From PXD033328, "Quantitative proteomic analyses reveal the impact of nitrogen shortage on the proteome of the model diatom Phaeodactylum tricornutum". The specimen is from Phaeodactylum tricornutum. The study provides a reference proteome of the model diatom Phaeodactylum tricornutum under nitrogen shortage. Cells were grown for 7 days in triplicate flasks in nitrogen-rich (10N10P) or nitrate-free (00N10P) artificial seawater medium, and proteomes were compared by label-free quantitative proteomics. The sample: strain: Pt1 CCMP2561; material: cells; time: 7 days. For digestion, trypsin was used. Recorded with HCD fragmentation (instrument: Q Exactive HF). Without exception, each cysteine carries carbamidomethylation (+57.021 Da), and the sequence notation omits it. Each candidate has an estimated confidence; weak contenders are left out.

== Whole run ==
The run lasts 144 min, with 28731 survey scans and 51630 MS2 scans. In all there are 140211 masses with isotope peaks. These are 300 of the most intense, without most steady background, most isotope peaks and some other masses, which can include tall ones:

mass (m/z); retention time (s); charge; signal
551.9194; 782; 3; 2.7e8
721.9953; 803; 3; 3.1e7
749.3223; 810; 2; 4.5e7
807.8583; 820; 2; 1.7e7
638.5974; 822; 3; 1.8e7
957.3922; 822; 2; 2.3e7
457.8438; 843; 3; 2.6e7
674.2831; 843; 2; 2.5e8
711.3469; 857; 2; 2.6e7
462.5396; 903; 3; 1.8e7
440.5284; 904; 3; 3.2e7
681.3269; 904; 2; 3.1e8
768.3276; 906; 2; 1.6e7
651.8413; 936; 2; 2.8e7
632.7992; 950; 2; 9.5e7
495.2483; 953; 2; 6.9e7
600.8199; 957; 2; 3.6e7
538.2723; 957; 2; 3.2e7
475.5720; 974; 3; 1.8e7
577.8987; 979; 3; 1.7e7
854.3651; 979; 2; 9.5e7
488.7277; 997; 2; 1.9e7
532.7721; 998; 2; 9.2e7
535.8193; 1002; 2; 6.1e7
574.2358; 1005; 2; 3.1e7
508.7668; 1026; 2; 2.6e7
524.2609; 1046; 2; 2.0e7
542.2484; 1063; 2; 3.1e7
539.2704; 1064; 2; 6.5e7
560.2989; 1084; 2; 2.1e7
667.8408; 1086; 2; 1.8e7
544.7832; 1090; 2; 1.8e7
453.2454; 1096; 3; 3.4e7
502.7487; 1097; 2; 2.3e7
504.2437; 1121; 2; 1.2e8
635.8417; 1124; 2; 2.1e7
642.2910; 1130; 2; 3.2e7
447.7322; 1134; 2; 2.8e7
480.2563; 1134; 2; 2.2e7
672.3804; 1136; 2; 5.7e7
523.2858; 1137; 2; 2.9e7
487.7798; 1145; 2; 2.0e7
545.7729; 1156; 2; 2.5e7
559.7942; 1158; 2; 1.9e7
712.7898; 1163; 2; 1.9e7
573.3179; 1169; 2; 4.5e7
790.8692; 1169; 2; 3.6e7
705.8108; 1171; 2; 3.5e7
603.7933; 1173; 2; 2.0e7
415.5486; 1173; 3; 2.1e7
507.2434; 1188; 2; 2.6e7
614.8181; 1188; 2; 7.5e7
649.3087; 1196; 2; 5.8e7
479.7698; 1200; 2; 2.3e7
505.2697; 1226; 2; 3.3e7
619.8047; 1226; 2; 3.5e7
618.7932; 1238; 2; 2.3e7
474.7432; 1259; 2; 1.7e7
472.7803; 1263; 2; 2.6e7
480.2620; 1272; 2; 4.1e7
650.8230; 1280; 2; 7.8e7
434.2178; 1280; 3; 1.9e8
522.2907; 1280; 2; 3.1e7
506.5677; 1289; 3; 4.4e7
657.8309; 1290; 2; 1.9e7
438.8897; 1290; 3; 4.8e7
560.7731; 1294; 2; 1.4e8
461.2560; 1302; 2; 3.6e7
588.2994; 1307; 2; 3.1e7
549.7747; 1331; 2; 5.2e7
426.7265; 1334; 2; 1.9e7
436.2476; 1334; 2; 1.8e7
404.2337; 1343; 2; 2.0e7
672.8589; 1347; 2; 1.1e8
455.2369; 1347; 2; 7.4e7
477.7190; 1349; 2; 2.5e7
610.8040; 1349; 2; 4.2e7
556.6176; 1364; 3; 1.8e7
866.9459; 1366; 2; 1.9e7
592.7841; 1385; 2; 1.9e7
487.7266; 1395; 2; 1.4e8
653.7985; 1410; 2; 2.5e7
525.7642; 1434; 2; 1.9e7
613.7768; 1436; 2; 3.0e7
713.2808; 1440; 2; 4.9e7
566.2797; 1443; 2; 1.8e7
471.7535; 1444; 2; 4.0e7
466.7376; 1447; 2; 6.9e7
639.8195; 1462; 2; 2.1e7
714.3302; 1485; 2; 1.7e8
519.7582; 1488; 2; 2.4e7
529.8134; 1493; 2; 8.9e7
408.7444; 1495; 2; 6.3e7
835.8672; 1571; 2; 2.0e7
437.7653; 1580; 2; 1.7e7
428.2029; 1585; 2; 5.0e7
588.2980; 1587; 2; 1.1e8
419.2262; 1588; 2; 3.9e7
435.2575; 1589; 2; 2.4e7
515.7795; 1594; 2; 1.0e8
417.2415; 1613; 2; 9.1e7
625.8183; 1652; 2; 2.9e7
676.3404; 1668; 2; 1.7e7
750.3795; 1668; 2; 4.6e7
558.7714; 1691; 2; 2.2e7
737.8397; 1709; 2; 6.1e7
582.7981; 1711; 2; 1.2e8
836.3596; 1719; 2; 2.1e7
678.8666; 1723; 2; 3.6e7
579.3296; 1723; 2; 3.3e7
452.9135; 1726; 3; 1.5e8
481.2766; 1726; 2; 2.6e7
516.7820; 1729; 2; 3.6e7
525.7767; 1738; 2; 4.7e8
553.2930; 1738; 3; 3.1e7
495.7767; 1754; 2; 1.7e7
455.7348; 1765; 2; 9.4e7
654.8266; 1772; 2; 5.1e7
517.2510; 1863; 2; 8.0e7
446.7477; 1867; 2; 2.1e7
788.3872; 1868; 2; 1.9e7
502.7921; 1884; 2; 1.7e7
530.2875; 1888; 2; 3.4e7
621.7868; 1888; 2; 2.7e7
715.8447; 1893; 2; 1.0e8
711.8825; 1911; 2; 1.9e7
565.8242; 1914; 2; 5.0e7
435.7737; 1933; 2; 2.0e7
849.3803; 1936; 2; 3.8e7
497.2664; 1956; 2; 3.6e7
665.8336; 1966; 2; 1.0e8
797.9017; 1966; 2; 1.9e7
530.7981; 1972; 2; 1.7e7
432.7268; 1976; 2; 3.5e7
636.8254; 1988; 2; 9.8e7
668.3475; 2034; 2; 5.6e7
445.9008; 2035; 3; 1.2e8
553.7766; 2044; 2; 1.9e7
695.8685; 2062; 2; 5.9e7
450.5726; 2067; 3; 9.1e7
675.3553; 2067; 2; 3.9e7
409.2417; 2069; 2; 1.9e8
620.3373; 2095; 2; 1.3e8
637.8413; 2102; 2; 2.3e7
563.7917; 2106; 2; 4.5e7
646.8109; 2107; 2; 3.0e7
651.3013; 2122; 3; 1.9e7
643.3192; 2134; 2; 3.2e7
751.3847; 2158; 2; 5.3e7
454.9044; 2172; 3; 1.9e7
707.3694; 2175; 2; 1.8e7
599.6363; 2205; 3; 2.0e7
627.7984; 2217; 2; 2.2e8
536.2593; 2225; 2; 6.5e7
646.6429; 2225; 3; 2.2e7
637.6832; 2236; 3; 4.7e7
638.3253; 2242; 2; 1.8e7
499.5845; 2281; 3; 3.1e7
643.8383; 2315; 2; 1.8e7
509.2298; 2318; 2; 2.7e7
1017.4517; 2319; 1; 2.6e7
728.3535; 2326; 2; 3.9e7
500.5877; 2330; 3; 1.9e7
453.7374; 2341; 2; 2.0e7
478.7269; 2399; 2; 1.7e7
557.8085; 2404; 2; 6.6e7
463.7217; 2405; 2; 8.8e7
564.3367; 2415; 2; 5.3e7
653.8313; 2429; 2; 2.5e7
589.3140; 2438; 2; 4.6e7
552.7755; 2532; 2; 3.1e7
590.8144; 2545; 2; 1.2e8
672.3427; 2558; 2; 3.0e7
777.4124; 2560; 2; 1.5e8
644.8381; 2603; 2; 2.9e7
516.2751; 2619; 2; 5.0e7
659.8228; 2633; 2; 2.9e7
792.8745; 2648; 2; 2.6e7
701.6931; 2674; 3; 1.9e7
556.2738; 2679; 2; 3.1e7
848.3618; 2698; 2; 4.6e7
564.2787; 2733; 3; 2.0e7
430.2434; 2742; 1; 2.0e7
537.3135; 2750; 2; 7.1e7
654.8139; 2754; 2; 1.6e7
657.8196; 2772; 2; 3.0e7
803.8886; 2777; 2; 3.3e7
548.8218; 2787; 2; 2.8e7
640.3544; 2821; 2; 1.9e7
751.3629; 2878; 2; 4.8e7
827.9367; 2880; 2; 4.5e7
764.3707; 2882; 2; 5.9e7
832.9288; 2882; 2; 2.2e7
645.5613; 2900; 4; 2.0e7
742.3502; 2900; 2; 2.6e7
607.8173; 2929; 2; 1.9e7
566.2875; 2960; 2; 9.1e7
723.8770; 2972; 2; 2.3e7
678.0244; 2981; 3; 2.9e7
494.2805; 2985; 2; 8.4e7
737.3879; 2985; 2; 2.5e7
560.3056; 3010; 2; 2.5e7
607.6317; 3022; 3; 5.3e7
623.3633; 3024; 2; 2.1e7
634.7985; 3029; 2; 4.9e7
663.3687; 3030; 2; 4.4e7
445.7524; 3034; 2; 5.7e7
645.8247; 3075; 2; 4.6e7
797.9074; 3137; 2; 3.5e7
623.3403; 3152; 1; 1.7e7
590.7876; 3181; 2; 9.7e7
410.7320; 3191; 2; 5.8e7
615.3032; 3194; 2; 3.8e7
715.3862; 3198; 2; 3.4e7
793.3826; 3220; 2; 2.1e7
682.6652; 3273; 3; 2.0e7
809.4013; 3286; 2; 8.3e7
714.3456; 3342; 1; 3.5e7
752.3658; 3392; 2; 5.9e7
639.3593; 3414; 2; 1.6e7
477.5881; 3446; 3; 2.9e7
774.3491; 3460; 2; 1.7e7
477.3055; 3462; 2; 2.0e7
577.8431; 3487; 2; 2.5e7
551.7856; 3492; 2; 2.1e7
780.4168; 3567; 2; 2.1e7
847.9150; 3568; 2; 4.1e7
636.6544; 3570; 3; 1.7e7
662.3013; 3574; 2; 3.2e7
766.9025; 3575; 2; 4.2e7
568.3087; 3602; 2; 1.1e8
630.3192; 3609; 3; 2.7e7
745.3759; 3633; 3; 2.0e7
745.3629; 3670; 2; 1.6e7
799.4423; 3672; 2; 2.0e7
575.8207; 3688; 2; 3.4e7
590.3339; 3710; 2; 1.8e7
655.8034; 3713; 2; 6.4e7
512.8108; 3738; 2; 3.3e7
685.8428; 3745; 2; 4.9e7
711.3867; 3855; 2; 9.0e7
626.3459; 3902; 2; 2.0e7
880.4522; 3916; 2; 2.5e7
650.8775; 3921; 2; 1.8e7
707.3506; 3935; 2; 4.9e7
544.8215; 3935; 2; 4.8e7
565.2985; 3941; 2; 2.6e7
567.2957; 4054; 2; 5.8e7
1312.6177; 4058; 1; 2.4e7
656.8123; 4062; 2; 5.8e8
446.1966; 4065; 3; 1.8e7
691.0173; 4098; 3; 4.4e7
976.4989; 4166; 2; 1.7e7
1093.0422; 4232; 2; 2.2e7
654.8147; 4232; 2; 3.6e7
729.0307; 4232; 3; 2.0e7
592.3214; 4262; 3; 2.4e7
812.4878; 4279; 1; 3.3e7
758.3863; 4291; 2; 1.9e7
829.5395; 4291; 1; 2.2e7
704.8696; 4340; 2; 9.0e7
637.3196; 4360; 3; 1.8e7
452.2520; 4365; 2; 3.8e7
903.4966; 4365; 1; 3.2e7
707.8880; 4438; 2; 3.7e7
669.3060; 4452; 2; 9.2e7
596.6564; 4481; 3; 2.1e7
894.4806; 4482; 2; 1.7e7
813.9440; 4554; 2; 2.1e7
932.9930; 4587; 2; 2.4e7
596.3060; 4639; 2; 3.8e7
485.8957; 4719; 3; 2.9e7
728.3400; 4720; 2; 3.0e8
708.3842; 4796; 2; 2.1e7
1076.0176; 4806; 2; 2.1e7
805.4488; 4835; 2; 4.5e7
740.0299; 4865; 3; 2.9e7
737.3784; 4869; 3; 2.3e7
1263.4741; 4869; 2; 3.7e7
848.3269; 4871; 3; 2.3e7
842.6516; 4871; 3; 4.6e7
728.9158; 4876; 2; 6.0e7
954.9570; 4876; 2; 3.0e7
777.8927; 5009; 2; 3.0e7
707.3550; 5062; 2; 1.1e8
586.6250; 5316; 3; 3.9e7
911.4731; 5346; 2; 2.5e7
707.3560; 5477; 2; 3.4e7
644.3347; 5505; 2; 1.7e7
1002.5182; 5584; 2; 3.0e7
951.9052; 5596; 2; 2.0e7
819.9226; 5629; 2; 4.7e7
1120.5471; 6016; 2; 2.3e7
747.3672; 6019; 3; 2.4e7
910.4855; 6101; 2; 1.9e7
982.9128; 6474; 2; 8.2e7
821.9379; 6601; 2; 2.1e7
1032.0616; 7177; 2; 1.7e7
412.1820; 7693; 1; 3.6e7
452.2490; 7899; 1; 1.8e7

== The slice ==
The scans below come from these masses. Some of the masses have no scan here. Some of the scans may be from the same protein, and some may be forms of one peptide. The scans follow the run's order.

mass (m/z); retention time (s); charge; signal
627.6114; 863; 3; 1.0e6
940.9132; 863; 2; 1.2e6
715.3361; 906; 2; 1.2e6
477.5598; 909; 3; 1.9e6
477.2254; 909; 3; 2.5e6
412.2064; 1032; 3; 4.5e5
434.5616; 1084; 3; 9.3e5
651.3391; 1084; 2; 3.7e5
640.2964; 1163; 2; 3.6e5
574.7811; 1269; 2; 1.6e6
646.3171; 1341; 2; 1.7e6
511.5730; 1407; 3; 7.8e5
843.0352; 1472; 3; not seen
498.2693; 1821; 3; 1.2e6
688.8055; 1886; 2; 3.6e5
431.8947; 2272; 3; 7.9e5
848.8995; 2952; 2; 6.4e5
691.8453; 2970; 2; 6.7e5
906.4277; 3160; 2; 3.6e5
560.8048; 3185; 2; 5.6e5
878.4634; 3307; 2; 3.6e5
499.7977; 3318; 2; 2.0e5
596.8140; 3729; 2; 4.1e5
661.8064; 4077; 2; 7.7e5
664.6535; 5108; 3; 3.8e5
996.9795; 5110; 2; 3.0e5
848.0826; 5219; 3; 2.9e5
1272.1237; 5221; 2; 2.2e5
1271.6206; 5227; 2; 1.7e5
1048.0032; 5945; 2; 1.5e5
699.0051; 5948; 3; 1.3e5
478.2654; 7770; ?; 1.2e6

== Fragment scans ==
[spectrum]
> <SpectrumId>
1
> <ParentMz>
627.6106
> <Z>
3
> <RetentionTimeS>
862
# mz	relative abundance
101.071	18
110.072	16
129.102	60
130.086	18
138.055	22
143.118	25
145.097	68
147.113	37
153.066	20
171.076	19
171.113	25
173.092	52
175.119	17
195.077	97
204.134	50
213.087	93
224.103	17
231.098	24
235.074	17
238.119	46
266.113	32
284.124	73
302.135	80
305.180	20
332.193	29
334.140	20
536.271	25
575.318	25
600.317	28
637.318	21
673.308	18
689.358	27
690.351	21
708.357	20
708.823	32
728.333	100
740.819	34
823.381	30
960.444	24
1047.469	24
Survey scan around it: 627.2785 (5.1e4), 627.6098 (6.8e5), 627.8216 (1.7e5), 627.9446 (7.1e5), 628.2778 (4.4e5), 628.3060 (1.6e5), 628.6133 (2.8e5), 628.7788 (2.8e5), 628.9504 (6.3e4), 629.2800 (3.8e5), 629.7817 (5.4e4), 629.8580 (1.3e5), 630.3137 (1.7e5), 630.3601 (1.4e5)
Annotated peaks:
- H immonium, 110.07
- y1-H2O, 129.10
- y1-NH3, 130.09
- AV-CO internal, 143.12
- TA-CO internal, 145.10
- y1, 147.11
- AV internal, 171.11
- TA internal, 173.09
- y2, 204.13
- b2-H2O, 213.09
- b2, 231.10
- b3-H2O, 284.12
- b3, 302.14
- y3, 305.18
- y6, 536.27
- y7, 637.32
- y8-H2O, 690.35
- y8, 708.36
- y15-CH4SO^2, 708.82
- y15^2, 740.82
- y9, 823.38
- y10, 960.44
- y11, 1047.47
Putative peptide: [Acetyl]-STAVAM[Oxidation]NTSHDATGSSTGK, probability 90%
From: AAA+ ATPase domain-containing protein (PHATRDRAFT_30067, B7G9A4)

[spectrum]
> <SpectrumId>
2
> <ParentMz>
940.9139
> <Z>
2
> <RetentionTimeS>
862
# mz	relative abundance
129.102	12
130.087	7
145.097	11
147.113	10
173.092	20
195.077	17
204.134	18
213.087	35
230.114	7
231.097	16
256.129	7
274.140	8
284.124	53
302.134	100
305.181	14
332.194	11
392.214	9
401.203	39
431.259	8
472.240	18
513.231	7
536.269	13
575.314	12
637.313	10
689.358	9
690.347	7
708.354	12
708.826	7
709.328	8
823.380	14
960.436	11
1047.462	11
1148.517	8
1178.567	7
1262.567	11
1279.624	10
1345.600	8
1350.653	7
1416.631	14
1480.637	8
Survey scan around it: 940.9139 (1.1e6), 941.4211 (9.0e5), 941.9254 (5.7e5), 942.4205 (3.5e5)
The same neutral mass as scan 1, in a different charge state and at about the same time. The peaks in common include scan 1's y2, y3, y6, y7, y8, y9, y10 and y11.
Annotated peaks:
- y1-H2O, 129.10
- y1-NH3, 130.09
- TA-CO internal, 145.10
- y1, 147.11
- TA internal, 173.09
- y2, 204.13
- b2-H2O, 213.09
- ATG internal, 230.11
- b2, 231.10
- a3, 274.14
- b3-H2O, 284.12
- b3, 302.13
- y3, 305.18
- y4, 392.21
- b4, 401.20
- b5, 472.24
- y6, 536.27
- y7, 637.31
- y8-H2O, 690.35
- y8, 708.35
- y9, 823.38
- y10, 960.44
- y11, 1047.46
- y12, 1148.52
- y13, 1262.57
- y14-CH4SO, 1345.60
- y15-CH4SO, 1416.63
- y15, 1480.64
Putative peptide: [Acetyl]-STAVAM[Oxidation]NTSHDATGSSTGK, probability 99%
From: AAA+ ATPase domain-containing protein (PHATRDRAFT_30067, B7G9A4)

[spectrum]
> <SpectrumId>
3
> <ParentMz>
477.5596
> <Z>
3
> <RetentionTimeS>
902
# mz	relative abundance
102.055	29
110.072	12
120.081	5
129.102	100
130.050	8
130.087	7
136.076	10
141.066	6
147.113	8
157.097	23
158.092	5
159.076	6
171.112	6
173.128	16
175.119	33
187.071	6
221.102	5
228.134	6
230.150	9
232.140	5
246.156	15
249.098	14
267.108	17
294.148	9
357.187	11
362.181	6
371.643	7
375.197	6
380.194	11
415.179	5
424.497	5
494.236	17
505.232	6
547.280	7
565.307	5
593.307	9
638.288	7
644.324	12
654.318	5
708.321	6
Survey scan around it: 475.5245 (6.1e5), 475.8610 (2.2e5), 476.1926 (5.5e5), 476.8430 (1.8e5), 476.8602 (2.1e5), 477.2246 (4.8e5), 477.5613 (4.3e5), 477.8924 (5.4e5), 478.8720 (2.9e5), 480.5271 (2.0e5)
Annotated peaks:
- a1, 102.06
- H immonium, 110.07
- y1-H2O, 129.10
- y1-NH3, 130.09
- y1, 147.11
- y2-CH4SO, 230.15
- b2-H2O, 249.10
- b2, 267.11
- y2, 294.15
- b3-H2O, 362.18
- b3, 380.19
- b4, 494.24
- a5, 565.31
- b5, 593.31
- y6-CH4SO, 644.32
- y6, 708.32
Putative peptide: EHLNVEPTTDM[Oxidation]K with an M+1 precursor, probability 99%
From: Uncharacterized protein (PHATRDRAFT_48179, B7G689)

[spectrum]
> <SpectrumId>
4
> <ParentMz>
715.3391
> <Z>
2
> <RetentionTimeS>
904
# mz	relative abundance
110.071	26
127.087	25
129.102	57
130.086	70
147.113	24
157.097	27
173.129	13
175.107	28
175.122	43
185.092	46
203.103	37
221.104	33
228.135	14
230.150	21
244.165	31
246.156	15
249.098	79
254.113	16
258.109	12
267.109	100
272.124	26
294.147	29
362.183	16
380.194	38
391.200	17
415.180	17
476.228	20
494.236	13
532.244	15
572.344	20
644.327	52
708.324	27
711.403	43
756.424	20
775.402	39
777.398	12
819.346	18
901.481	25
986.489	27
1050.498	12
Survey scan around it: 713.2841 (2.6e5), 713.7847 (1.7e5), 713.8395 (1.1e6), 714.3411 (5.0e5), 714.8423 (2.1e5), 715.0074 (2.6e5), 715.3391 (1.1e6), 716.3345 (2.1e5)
Annotated peaks:
- H immonium, 110.07
- y1-H2O, 129.10
- y1-NH3, 130.09
- y1, 147.11
- y2-CH4SO, 230.15
- b2-H2O, 249.10
- b2, 267.11
- y2, 294.15
- b3-H2O, 362.18
- b3, 380.19
- PTTD internal, 415.18
- b4-H2O, 476.23
- b4, 494.24
- y6-CH4SO, 644.33
- y6, 708.32
Putative peptide: EHLNVEPTTDM[Oxidation]K, probability 90%
From: Uncharacterized protein (PHATRDRAFT_48179, B7G689)

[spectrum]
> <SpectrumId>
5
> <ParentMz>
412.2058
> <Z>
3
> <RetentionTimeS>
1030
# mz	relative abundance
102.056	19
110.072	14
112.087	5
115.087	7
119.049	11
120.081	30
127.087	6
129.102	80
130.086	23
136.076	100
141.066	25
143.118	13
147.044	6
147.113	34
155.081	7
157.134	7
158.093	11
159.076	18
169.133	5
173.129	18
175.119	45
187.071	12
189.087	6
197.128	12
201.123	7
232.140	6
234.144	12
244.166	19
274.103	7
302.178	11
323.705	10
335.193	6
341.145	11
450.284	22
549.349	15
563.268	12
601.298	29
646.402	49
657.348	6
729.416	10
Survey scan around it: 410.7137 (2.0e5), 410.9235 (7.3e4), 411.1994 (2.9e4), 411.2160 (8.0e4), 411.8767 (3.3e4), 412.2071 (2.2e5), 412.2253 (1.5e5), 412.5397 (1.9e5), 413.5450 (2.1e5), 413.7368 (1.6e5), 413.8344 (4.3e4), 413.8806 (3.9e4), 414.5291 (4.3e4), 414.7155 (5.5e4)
Annotated peaks:
- E immonium, 102.06
- R-NH3 immonium, 112.09
- F immonium, 120.08
- y1-NH3, 158.09
- a2, 159.08
- y1, 175.12
- b2, 187.07
- DTG internal, 274.10
- y5^2, 323.71
- y3, 450.28
- y4, 549.35
- y5, 646.40
Putative peptide: ADTGDEPVFKR, probability 99%
From: Uncharacterized protein (PHATRDRAFT_48179, B7G689)

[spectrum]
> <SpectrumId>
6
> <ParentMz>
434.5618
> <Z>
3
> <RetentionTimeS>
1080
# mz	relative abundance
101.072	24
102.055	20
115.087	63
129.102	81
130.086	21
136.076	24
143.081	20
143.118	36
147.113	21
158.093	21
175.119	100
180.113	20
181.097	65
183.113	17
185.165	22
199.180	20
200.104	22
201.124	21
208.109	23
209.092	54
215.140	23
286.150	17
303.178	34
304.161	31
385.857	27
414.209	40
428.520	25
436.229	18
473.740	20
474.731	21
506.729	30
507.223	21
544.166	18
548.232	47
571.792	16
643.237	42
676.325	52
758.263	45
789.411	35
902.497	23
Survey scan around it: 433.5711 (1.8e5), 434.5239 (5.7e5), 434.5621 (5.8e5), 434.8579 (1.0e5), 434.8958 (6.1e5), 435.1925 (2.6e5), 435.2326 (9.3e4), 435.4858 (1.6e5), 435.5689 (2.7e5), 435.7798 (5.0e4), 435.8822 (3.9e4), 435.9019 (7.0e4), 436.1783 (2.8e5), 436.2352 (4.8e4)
Annotated peaks:
- Q immonium, 101.07
- E immonium, 102.06
- a2, 115.09
- b2, 143.08
- y1-NH3, 158.09
- y1, 175.12
- y2-H2O, 286.15
- y2, 304.16
- y4, 548.23
- y9-NH3^2, 571.79
- y5, 676.33
- y6, 789.41
- y7, 902.50
Putative peptide: AAQELLKDEER, probability 99%
From: Uncharacterized protein (PHATRDRAFT_43658, B7FT11)

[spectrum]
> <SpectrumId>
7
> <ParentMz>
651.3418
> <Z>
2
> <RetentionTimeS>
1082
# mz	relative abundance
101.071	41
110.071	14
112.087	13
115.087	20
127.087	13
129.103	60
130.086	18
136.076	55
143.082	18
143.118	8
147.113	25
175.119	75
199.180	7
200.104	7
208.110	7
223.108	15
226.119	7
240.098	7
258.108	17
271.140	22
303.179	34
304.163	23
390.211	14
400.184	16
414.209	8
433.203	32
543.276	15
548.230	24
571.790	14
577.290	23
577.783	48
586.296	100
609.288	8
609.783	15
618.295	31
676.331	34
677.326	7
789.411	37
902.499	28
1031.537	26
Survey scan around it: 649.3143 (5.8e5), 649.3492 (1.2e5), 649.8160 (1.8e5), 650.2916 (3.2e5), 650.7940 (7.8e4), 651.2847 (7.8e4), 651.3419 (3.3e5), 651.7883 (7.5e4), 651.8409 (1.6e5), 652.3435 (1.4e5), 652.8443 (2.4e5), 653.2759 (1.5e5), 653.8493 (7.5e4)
The same neutral mass as scan 6, in a different charge state and at about the same time. The peaks in common include scan 6's b2, y1, y2, y4, y5, y6 and y7.
Annotated peaks:
- Q immonium, 101.07
- R-NH3 immonium, 112.09
- a2, 115.09
- b2, 143.08
- y1, 175.12
- b3, 271.14
- y2, 304.16
- b4, 400.18
- y3, 433.20
- y4, 548.23
- y9-NH3^2, 571.79
- y5, 676.33
- y6, 789.41
- y7, 902.50
- y8, 1031.54
Putative peptide: AAQELLKDEER, probability 99%
From: Uncharacterized protein (PHATRDRAFT_43658, B7FT11)

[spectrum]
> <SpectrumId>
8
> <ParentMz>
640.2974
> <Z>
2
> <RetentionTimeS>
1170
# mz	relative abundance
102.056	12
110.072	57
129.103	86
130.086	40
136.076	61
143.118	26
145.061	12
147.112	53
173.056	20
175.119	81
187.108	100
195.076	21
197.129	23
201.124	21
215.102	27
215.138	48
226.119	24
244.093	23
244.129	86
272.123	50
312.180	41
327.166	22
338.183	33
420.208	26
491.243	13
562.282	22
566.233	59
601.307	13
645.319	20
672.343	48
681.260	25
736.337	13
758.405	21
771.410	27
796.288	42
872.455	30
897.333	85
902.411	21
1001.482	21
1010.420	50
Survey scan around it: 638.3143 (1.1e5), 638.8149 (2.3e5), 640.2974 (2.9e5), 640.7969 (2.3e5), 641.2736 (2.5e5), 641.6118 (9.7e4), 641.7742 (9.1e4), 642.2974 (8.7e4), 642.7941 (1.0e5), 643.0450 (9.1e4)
Annotated peaks:
- E immonium, 102.06
- y1-H2O, 129.10
- y1-NH3, 130.09
- y1, 147.11
- a2, 187.11
- b2, 215.10
- y4, 420.21
- y5, 491.24
- y6, 562.28
- y7-CH4SO, 645.32
- y8-CH4SO, 758.41
- y10-CH4SO, 1001.48
Putative peptide: DVNELM[Oxidation]AAGSEK, probability 90%
From: Uncharacterized protein (PTTT1_LOCUS20092, A0A8J9TBP3)

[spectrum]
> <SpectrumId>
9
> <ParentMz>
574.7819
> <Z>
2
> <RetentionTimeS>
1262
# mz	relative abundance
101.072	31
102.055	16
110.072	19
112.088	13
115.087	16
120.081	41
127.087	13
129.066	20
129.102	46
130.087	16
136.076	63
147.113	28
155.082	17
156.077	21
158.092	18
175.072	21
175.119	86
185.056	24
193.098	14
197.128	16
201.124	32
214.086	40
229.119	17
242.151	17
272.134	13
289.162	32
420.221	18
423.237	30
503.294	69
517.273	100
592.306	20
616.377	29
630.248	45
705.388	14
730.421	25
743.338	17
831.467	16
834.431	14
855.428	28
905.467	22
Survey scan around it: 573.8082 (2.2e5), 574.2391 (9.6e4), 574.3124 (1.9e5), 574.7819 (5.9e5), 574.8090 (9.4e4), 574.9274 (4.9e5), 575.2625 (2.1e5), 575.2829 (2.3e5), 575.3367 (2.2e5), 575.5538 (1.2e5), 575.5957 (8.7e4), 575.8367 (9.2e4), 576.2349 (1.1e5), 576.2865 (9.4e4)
Annotated peaks:
- Q immonium, 101.07
- R-NH3 immonium, 112.09
- y1-NH3, 158.09
- a2, 175.07
- y1, 175.12
- b2-H2O, 185.06
- y4, 503.29
- y9^2, 517.27
- y5, 616.38
- y6, 730.42
- y7, 831.47
Putative peptide: DSDTNISLQR, probability 99%
From: AAA+ ATPase domain-containing protein (PHATRDRAFT_30067, B7G9A4)
Probable second peptide in the scan: AAVAELTSQTR (2+), giving b3 242.15, y5 592.31, y6 705.39, y7 834.43, y8 905.47

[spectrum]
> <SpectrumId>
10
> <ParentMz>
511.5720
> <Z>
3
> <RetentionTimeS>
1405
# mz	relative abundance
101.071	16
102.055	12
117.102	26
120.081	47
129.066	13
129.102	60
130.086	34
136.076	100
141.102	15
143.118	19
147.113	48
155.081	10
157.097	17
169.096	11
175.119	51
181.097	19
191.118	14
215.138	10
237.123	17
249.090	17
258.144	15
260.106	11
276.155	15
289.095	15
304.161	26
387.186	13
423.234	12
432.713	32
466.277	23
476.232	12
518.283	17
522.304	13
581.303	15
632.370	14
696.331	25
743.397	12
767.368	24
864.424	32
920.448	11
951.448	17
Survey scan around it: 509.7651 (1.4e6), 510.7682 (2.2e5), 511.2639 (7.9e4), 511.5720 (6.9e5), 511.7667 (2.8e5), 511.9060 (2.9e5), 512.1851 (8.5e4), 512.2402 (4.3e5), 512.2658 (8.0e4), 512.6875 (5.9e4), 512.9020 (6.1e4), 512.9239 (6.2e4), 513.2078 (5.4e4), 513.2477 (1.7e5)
Annotated peaks:
- Y immonium, 136.08
- y1, 175.12
- b2, 249.09
- y7^2, 432.71
- y3, 466.28
- y8^2, 476.23
- y4, 581.30
- y5, 696.33
- y6, 767.37
- y7, 864.42
- y8, 951.45
Putative peptide: M[Oxidation]TGLYSPADDYKR, probability 99%
From: Uncharacterized protein (PHATRDRAFT_48179, B7G689)

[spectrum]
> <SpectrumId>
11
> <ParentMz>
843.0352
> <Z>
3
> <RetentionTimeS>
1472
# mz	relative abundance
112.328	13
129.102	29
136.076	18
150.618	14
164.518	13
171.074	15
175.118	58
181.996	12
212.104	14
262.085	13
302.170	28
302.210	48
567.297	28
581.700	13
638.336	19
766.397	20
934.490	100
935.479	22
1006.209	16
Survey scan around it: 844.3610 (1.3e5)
Annotated peaks:
- y1, 175.12
- NP internal, 212.10
- a2, 262.09
- y5, 567.30
- y6, 638.34
- y7, 766.40
- y9, 934.49
Putative peptide: CESM[Oxidation]GWEPGQTAQNPAQASPAHR with an M+1 precursor, probability 55%; anything else, probability 45%
From: Uncharacterized protein (PHATRDRAFT_43658, B7FT11), if the peptide is right

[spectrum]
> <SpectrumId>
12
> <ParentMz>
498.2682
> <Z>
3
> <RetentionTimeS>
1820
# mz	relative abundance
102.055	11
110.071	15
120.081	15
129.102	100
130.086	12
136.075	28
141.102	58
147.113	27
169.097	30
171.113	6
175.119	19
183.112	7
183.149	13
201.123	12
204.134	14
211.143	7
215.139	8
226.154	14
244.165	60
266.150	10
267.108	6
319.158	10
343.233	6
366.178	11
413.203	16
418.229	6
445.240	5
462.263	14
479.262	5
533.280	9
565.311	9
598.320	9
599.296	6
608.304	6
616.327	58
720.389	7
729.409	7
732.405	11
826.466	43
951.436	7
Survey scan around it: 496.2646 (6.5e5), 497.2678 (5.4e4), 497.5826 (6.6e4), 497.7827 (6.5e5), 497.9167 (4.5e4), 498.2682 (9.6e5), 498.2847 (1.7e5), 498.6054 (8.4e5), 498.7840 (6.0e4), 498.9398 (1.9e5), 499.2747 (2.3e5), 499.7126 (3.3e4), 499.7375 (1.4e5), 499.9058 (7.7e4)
Annotated peaks:
- E immonium, 102.06
- H immonium, 110.07
- y1-H2O, 129.10
- y1-NH3, 130.09
- b3-H2O^2, 141.10
- y1, 147.11
- b2-NH3, 183.11
- y2-H2O, 226.15
- y2, 244.17
- y3, 343.23
- VEH internal, 366.18
- VEHL internal, 479.26
- y9^2, 533.28
- b5, 565.31
- b11-H2O^2, 616.33
Putative peptide: AKVEHLELDDVPK, probability 90%
From: Uncharacterized protein (PHATRDRAFT_48179, B7G689)

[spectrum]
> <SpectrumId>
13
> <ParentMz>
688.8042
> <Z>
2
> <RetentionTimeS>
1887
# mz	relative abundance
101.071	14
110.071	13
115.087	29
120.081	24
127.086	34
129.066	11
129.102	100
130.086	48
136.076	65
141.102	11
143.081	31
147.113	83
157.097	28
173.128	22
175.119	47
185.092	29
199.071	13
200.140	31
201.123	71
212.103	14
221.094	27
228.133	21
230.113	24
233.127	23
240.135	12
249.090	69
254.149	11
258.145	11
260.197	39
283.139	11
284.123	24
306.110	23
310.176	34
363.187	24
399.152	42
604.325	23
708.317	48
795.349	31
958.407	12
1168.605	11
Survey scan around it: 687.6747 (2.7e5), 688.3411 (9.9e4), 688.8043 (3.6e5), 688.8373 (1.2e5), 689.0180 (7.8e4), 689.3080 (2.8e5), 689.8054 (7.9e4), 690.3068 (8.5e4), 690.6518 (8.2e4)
Compared with scan 10, the neutral mass is about 156.10 Da lighter. Recurring here: scan 10's b2. Shifted by that mass: that scan's y3 to 310.18 (y2 here), y7 to 708.32 (y6 here), y8 to 795.35 (y7 here).
Annotated peaks:
- y1-H2O, 129.10
- y1-NH3, 130.09
- Y immonium, 136.08
- y1, 147.11
- b2-CH4SO, 185.09
- a2, 221.09
- b2, 249.09
- PAD internal, 284.12
- b3, 306.11
- y2, 310.18
- PADD internal, 399.15
- y6, 708.32
- y7, 795.35
- y8, 958.41
Putative peptide: M[Oxidation]TGLYSPADDYK, probability 99%
From: Uncharacterized protein (PHATRDRAFT_48179, B7G689)

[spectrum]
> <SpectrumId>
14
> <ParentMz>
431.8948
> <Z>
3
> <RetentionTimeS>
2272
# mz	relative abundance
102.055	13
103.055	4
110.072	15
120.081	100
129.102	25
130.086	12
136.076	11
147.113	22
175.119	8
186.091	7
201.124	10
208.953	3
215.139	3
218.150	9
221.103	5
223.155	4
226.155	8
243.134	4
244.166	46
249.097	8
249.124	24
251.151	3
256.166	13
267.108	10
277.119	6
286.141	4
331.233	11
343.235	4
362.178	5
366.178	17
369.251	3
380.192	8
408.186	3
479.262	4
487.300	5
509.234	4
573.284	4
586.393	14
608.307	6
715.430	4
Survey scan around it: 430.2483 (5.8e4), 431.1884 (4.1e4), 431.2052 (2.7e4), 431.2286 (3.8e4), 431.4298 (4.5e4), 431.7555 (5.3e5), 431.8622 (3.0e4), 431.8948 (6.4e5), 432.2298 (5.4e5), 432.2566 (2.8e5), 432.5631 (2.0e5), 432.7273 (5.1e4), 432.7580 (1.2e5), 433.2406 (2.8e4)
Compared with scan 12, the neutral mass is about 199.12 Da lighter. Recurring here: that scan's y1, y2 and y3.
Annotated peaks:
- E immonium, 102.06
- H immonium, 110.07
- y1-H2O, 129.10
- y1-NH3, 130.09
- y1, 147.11
- a2, 201.12
- y2-H2O, 226.16
- y2, 244.17
- y3, 343.24
- b3, 366.18
- EHL internal, 380.19
- b4, 479.26
- EHLE internal, 509.23
- y5, 573.28
- b5, 608.31
Putative peptide: VEHLELDDVPK, probability 99%
From: Uncharacterized protein (PHATRDRAFT_48179, B7G689)

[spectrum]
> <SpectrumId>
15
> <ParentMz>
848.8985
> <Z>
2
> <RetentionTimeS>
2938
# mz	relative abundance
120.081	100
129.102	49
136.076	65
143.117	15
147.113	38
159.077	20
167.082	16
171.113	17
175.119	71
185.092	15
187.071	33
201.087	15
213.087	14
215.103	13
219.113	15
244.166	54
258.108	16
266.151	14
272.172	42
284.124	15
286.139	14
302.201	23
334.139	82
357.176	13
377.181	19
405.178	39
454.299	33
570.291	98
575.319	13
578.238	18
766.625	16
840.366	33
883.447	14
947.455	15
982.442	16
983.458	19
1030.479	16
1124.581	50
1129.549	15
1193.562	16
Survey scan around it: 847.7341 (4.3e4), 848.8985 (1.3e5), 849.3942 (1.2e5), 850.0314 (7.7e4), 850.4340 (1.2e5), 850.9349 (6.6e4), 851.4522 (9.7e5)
Annotated peaks:
- F immonium, 120.08
- y1-H2O, 129.10
- y1, 147.11
- b2, 219.11
- y2, 244.17
- ADA internal, 258.11
- DAV internal, 286.14
- b3, 334.14
- ADAV internal, 357.18
- a4, 377.18
- b4, 405.18
- y5, 575.32
- y9-CH4SO, 883.45
- y9, 947.46
- y11-CH4SO, 1129.55
- y11, 1193.56
Putative peptide: FADAVVM[Oxidation]GDEAIM[Oxidation]APK, probability 99%
From: Uncharacterized protein (PHATRDRAFT_35262, B7FY09)

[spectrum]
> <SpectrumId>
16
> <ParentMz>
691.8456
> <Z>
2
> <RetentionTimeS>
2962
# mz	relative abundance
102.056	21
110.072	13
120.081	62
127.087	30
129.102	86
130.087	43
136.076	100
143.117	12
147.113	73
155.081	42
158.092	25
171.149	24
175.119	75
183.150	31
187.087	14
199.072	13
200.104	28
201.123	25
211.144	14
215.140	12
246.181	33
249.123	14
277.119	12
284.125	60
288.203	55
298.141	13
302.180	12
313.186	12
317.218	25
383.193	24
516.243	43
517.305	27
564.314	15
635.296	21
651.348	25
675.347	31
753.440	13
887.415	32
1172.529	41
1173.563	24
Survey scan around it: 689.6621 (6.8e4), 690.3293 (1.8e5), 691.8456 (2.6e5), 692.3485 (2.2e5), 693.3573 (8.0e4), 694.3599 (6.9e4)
Annotated peaks:
- E immonium, 102.06
- y1-H2O, 129.10
- y1-NH3, 130.09
- Y immonium, 136.08
- y1, 147.11
- a2, 183.15
- b2, 211.14
- y2, 246.18
- PGE internal, 284.13
- y3, 317.22
- PGEV internal, 383.19
- y7, 887.42
Putative peptide: LPGEVDEYYAVK, probability 99%
From: Uncharacterized protein (PHATRDRAFT_43658, B7FT11)

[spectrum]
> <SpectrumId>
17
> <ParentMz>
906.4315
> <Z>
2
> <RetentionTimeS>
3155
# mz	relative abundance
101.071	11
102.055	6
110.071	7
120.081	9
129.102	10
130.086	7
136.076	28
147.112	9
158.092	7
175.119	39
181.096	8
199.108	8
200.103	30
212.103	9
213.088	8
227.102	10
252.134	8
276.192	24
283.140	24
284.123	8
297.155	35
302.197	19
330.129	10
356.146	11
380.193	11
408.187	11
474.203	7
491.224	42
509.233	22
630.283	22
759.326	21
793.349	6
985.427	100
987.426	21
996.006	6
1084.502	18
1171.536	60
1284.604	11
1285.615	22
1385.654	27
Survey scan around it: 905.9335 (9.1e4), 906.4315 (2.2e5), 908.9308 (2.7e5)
Annotated peaks:
- Q immonium, 101.07
- a1, 102.06
- Y immonium, 136.08
- y1-NH3, 158.09
- y1, 175.12
- a2, 199.11
- AQ internal, 200.10
- b2, 227.10
- PAQ internal, 297.16
- PEE internal, 356.15
- b4-H2O, 408.19
- b5-H2O, 509.23
- y4, 630.28
- y5, 759.33
- y7, 985.43
- y8, 1084.50
- y9, 1171.54
- y10, 1284.60
- y10 13C, 1285.62
- y11, 1385.65
Putative peptide: EPAQTISVPEEYYER with an M+1 precursor, probability 99%
From: phenylalanine--tRNA ligase (PHATRDRAFT_25331, B7FSL5)

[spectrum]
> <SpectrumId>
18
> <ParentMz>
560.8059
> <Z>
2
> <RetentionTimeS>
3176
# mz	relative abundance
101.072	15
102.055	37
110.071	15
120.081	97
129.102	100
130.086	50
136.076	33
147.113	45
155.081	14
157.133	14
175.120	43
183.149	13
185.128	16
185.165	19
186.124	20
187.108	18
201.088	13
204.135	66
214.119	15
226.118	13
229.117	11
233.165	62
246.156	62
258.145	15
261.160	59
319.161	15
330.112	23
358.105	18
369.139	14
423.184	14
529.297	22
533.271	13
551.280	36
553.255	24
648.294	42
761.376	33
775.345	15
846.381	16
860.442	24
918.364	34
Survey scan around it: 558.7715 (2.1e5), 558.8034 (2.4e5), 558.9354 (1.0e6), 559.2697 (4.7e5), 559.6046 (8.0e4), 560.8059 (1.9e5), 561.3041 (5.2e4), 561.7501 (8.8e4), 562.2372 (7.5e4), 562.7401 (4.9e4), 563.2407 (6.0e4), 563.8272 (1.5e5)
Annotated peaks:
- E immonium, 102.06
- F immonium, 120.08
- y1, 175.12
- a2, 233.17
- y2, 246.16
- b2, 261.16
- y6, 648.29
- y7, 761.38
- y8, 860.44
Putative peptide: LFVISEADAR, probability 99%
From: Uncharacterized protein (PHATRDRAFT_28743, B7G3C6)

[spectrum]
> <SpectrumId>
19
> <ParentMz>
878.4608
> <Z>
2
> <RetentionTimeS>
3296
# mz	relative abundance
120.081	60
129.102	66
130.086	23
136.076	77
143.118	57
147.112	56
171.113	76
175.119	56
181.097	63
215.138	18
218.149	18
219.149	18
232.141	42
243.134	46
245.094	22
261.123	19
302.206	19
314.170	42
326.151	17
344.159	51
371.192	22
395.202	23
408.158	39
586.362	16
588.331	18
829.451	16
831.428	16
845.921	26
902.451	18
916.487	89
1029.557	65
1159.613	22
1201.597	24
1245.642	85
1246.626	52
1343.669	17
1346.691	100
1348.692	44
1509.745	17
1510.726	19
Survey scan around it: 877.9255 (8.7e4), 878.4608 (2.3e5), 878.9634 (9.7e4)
Annotated peaks:
- y1-H2O, 129.10
- y1-NH3, 130.09
- a2, 143.12
- y1, 147.11
- b2, 171.11
- y2, 218.15
- IEA internal, 314.17
- EQL internal, 371.19
- y5, 588.33
- y7, 831.43
- y8, 902.45
- y11, 1201.60
- y13, 1343.67
Putative peptide: AVIEAAGLEANEEQLAK, probability 99%
From: Uncharacterized protein (PTTT1_LOCUS20092, A0A8J9TBP3)

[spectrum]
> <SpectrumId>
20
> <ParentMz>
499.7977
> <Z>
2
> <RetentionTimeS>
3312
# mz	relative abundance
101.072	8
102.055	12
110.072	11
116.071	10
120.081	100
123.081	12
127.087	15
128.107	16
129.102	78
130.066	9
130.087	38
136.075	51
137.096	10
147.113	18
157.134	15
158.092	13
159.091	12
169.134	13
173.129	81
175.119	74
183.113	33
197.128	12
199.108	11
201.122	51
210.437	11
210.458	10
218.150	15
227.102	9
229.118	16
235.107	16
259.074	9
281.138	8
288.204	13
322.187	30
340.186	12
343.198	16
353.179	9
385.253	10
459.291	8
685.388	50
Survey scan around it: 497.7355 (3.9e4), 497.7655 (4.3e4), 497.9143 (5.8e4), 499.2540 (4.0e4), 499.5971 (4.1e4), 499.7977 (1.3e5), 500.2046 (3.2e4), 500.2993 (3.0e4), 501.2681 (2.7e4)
Annotated peaks:
- Q immonium, 101.07
- E immonium, 102.06
- y1-H2O, 129.10
- y1-NH3, 130.09
- y1, 147.11
- a2, 173.13
- b2-H2O, 183.11
- b2, 201.12
- y2, 218.15
- LPE internal, 340.19
- y6^2, 343.20
- y4, 459.29
- y6, 685.39
Putative peptide: LSLPELQAK, probability 85%; anything else, probability 15%
From: phenylalanine--tRNA ligase (PHATRDRAFT_25331, B7FSL5)

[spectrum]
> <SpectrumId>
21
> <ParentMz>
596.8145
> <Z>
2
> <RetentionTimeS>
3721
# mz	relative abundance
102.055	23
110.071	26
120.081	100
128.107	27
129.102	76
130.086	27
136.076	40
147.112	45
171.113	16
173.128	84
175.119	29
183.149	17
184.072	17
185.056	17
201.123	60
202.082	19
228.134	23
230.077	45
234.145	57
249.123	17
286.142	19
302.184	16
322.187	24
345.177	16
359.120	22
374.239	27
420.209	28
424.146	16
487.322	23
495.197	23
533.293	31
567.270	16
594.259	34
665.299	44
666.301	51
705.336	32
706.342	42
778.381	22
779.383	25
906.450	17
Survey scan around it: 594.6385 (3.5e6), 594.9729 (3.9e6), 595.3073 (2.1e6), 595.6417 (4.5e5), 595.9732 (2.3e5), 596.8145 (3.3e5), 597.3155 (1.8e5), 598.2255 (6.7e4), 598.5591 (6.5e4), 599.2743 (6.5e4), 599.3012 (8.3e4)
Annotated peaks:
- E immonium, 102.06
- F immonium, 120.08
- y1-H2O, 129.10
- y1-NH3, 130.09
- y1, 147.11
- a2, 202.08
- b2, 230.08
- b3, 359.12
- y3, 374.24
- y4, 487.32
Putative peptide: NDEFTVINIK, probability 99%
From: Uncharacterized protein (PTTT1_LOCUS31094, A0A8J9X8F8)

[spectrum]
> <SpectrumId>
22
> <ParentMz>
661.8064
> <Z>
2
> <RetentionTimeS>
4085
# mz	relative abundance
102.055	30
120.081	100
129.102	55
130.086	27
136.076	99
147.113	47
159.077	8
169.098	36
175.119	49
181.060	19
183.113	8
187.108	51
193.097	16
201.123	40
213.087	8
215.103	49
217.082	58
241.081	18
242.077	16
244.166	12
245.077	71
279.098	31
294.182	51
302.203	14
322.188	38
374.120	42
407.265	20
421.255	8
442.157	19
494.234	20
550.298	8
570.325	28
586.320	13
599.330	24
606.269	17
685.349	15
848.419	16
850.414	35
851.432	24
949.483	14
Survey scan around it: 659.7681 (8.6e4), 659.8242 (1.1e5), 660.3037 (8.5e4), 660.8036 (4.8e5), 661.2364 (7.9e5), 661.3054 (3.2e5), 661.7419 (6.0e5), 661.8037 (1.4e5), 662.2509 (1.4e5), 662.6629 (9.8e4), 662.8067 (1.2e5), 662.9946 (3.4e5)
Annotated peaks:
- E immonium, 102.06
- F immonium, 120.08
- y1, 175.12
- a2, 217.08
- b2, 245.08
- b3, 374.12
- y3, 421.26
- y4, 550.30
- y6, 850.41
- y7, 949.48
Putative peptide: DEEVNWEFVR, probability 99%
From: Uncharacterized protein (PHATRDRAFT_35262, B7FY09)

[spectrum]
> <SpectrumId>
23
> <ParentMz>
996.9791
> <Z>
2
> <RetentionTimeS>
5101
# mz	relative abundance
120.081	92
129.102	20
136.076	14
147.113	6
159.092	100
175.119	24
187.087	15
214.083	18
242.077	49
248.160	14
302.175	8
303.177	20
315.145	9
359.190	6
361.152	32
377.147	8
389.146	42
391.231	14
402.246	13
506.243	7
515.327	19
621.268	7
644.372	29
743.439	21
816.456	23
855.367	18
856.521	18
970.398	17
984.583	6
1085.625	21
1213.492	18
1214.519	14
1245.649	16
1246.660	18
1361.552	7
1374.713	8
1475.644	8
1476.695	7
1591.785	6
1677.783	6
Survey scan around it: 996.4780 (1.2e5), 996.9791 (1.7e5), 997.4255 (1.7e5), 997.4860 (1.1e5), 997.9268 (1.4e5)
Annotated peaks:
- W immonium, 159.09
- y1, 175.12
- y2, 303.18
- b3, 315.15
- WSD internal, 389.15
- y3, 402.25
- y4, 515.33
- y5, 644.37
- y6, 743.44
- y7, 856.52
- y8, 984.58
- y9, 1085.63
- y10, 1245.65
- y10 13C, 1246.66
- y11, 1374.71
- y14, 1677.78
Putative peptide: GAWSDTECTQLVELVQR with an M+1 precursor, probability 99%
From: Uncharacterized protein (PHATRDRAFT_48179, B7G689)

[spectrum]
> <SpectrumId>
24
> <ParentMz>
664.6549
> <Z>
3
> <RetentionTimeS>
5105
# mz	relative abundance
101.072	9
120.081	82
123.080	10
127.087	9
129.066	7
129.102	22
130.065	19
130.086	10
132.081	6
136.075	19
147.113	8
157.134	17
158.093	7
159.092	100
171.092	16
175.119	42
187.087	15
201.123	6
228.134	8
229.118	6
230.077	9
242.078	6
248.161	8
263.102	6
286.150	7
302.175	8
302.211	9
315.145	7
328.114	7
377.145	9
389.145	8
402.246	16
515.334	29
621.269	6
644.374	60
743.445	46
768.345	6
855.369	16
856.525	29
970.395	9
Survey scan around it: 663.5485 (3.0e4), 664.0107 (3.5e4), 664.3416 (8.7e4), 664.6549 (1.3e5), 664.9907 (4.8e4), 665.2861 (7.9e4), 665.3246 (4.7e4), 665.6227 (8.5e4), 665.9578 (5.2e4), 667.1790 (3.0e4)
Annotated peaks:
- a2, 101.07
- b2, 129.07
- y1-NH3, 158.09
- W immonium, 159.09
- y1, 175.12
- VE-CO internal, 201.12
- VQ internal, 228.13
- VE internal, 229.12
- y2-NH3, 286.15
- b3, 315.15
- WSD internal, 389.15
- y3, 402.25
- y4, 515.33
- y5, 644.37
- y6, 743.45
- y7, 856.53
Putative peptide: GAWSDTECTQLVELVQR, probability 99%
From: Uncharacterized protein (PHATRDRAFT_48179, B7G689)

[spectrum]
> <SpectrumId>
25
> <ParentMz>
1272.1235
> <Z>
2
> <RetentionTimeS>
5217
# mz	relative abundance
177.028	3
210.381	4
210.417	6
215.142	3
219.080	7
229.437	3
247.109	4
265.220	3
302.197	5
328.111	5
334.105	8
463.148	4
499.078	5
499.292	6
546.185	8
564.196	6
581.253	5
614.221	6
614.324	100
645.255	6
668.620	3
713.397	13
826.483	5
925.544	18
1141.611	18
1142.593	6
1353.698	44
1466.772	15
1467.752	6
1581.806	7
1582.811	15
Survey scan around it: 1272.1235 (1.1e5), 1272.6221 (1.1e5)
Annotated peaks:
- b2, 219.08
- b3, 334.11
- b4, 463.15
- b5-H2O, 546.19
- b5, 564.20
- y6, 614.32
- b6-H2O, 645.26
- y7, 713.40
- y8, 826.48
- y9, 925.54
- y11, 1141.61
- y13, 1353.70
- y14, 1466.77
- y15, 1581.81
- y15 13C, 1582.81
Putative peptide: M[Oxidation]ADETVQAVDLPDTDVLVPGAVRD with an M+1 precursor, probability 99%
From: Uncharacterized protein (PHATRDRAFT_48179, B7G689)

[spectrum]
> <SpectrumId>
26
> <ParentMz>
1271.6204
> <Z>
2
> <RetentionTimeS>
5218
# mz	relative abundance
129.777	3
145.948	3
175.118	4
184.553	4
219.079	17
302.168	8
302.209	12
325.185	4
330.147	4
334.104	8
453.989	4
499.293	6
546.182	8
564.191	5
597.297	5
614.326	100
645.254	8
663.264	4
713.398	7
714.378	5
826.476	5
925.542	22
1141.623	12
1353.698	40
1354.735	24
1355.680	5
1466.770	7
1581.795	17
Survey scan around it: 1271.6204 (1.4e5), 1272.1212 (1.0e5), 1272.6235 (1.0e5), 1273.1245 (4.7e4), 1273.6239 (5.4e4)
Annotated peaks:
- b2, 219.08
- VPGA internal, 325.19
- b3, 334.10
- b5-H2O, 546.18
- b5, 564.19
- y6-NH3, 597.30
- y6, 614.33
- b6-H2O, 645.25
- b6, 663.26
- y7, 713.40
- y8, 826.48
- y9, 925.54
- y11, 1141.62
- y13, 1353.70
- y14, 1466.77
- y15, 1581.80
Putative peptide: M[Oxidation]ADETVQAVDLPDTDVLVPGAVRD, probability 99%
From: Uncharacterized protein (PHATRDRAFT_48179, B7G689)

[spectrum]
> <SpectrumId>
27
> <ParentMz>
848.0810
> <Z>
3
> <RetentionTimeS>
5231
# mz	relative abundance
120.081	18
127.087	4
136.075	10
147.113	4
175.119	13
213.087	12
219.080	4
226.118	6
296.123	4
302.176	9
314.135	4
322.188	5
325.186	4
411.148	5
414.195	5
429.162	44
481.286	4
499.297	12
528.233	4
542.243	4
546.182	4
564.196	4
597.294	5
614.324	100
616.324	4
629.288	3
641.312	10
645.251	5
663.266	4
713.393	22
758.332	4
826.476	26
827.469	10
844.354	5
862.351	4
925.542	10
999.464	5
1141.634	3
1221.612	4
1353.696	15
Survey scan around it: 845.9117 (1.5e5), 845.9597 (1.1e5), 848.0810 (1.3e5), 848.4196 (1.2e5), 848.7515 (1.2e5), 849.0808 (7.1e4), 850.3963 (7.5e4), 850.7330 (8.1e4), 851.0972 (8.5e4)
Same neutral mass as scan 26, in a different charge state and at about the same time. Recurring here: that scan's b2, b5, b6, y6, y7, y8, y9 and y13.
Annotated peaks:
- PD internal, 213.09
- b2, 219.08
- PGA internal, 226.12
- PDT-H2O internal, 296.12
- PDT internal, 314.14
- VPGA internal, 325.19
- QAVD internal, 414.20
- PDTD internal, 429.16
- PGAVR internal, 481.29
- b5-H2O, 546.18
- b5, 564.20
- y6-NH3, 597.29
- y6, 614.32
- PDTDVL internal, 641.31
- b6-H2O, 645.25
- b6, 663.27
- y7, 713.39
- y8, 826.48
- b8-H2O, 844.35
- b8, 862.35
- y9, 925.54
- y13, 1353.70
Putative peptide: M[Oxidation]ADETVQAVDLPDTDVLVPGAVRD, probability 90%
From: Uncharacterized protein (PHATRDRAFT_48179, B7G689)

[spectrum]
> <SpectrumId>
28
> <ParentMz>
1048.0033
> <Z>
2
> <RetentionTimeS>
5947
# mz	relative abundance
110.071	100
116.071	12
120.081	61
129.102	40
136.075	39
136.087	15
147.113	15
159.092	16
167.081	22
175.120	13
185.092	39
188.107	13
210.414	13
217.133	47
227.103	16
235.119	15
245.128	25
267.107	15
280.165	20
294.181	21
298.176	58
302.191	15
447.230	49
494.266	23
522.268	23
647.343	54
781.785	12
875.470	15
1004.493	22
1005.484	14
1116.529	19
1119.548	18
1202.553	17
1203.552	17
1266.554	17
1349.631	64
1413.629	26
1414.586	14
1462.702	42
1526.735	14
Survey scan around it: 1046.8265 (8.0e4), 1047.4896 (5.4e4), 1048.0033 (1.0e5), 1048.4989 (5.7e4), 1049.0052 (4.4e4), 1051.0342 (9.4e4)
Annotated peaks:
- F immonium, 120.08
- y1, 175.12
- y2-NH3, 245.13
- PSI-H2O internal, 280.17
- PSI internal, 298.18
- y4, 447.23
- y6, 647.34
- y8, 875.47
- y9, 1004.49
- y10, 1119.55
- b11-H2O, 1202.55
- b11-H2O 13C, 1203.55
- y11, 1266.55
- y12-CH4SO, 1349.63
- y12, 1413.63
- y13, 1526.74
Putative peptide: EAAPSIIFM[Oxidation]DEIDSIGQSR, probability 99%
From: AAA+ ATPase domain-containing protein (PHATRDRAFT_30067, B7G9A4)

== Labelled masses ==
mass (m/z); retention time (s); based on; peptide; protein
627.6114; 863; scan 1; [Acetyl]-STAVAM[Oxidation]NTSHDATGSSTGK; AAA+ ATPase domain-containing protein (B7G9A4)
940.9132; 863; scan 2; [Acetyl]-STAVAM[Oxidation]NTSHDATGSSTGK; AAA+ ATPase domain-containing protein (B7G9A4)
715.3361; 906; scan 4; EHLNVEPTTDM[Oxidation]K; Uncharacterized protein (B7G689)
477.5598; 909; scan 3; EHLNVEPTTDM[Oxidation]K with an M+1 precursor; Uncharacterized protein (B7G689)
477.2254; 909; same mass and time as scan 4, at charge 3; EHLNVEPTTDM[Oxidation]K; Uncharacterized protein (B7G689)
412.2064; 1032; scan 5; ADTGDEPVFKR; Uncharacterized protein (B7G689)
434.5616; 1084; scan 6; AAQELLKDEER; Uncharacterized protein (B7FT11)
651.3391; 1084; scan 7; AAQELLKDEER; Uncharacterized protein (B7FT11)
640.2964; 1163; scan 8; DVNELM[Oxidation]AAGSEK; Uncharacterized protein (A0A8J9TBP3)
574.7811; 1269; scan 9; DSDTNISLQR; AAA+ ATPase domain-containing protein (B7G9A4)
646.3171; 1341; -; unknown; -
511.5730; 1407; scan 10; M[Oxidation]TGLYSPADDYKR; Uncharacterized protein (B7G689)
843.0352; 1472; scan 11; CESM[Oxidation]GWEPGQTAQNPAQASPAHR with an M+1 precursor (uncertain); Uncharacterized protein (B7FT11), if the peptide is right
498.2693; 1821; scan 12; AKVEHLELDDVPK; Uncharacterized protein (B7G689)
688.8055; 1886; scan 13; M[Oxidation]TGLYSPADDYK; Uncharacterized protein (B7G689)
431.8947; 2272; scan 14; VEHLELDDVPK; Uncharacterized protein (B7G689)
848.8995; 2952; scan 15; FADAVVM[Oxidation]GDEAIM[Oxidation]APK; Uncharacterized protein (B7FY09)
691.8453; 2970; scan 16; LPGEVDEYYAVK; Uncharacterized protein (B7FT11)
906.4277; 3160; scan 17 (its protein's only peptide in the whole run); EPAQTISVPEEYYER with an M+1 precursor; phenylalanine--tRNA ligase (B7FSL5) (rests on one peptide)
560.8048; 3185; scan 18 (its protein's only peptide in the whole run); LFVISEADAR; Uncharacterized protein (B7G3C6) (rests on one peptide)
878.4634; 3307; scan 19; AVIEAAGLEANEEQLAK; Uncharacterized protein (A0A8J9TBP3)
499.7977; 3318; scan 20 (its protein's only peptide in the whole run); LSLPELQAK; phenylalanine--tRNA ligase (B7FSL5) (rests on one peptide)
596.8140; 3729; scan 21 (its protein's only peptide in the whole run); NDEFTVINIK; Uncharacterized protein (A0A8J9X8F8) (rests on one peptide)
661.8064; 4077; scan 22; DEEVNWEFVR; Uncharacterized protein (B7FY09)
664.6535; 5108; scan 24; GAWSDTECTQLVELVQR; Uncharacterized protein (B7G689)
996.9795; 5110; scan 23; GAWSDTECTQLVELVQR with an M+1 precursor; Uncharacterized protein (B7G689)
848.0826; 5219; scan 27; M[Oxidation]ADETVQAVDLPDTDVLVPGAVRD; Uncharacterized protein (B7G689)
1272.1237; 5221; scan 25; M[Oxidation]ADETVQAVDLPDTDVLVPGAVRD with an M+1 precursor; Uncharacterized protein (B7G689)
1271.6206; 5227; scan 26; M[Oxidation]ADETVQAVDLPDTDVLVPGAVRD; Uncharacterized protein (B7G689)
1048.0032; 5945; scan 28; EAAPSIIFM[Oxidation]DEIDSIGQSR; AAA+ ATPase domain-containing protein (B7G9A4)
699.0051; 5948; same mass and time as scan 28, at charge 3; EAAPSIIFM[Oxidation]DEIDSIGQSR; AAA+ ATPase domain-containing protein (B7G9A4)
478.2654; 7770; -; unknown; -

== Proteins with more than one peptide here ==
- Scans 1, 2, 9 and 28: 3 peptides of AAA+ ATPase domain-containing protein (PHATRDRAFT_30067, B7G9A4). These scans cover residues 2-20, 238-256 and 391-400 of its 403 residues.
- Scans 3, 4, 5, 10, 12, 13, 14, 23, 24, 25, 26 and 27: 8 peptides of Uncharacterized protein (PHATRDRAFT_48179, B7G689). These scans cover residues 124-140, 189-200, 237-249, 255-278 and 319-342 of its 342 residues.
- Scans 6, 7 and 16: 2 peptides of Uncharacterized protein (PHATRDRAFT_43658, B7FT11). These scans cover residues 131-142 and 296-306 of its 332 residues. Scan 11 may belong here too.
- Scans 8 and 19: 2 peptides of Uncharacterized protein (PTTT1_LOCUS20092, A0A8J9TBP3). These scans cover residues 24-40 and 49-60 of its 119 residues.
- Scans 15 and 22: 2 peptides of Uncharacterized protein (PHATRDRAFT_35262, B7FY09). These scans cover residues 8-23 and 126-135 of its 176 residues.
- Scans 17 and 20: 2 peptides of phenylalanine--tRNA ligase (PHATRDRAFT_25331, B7FSL5). These scans cover residues 90-98 and 284-298 of its 505 residues.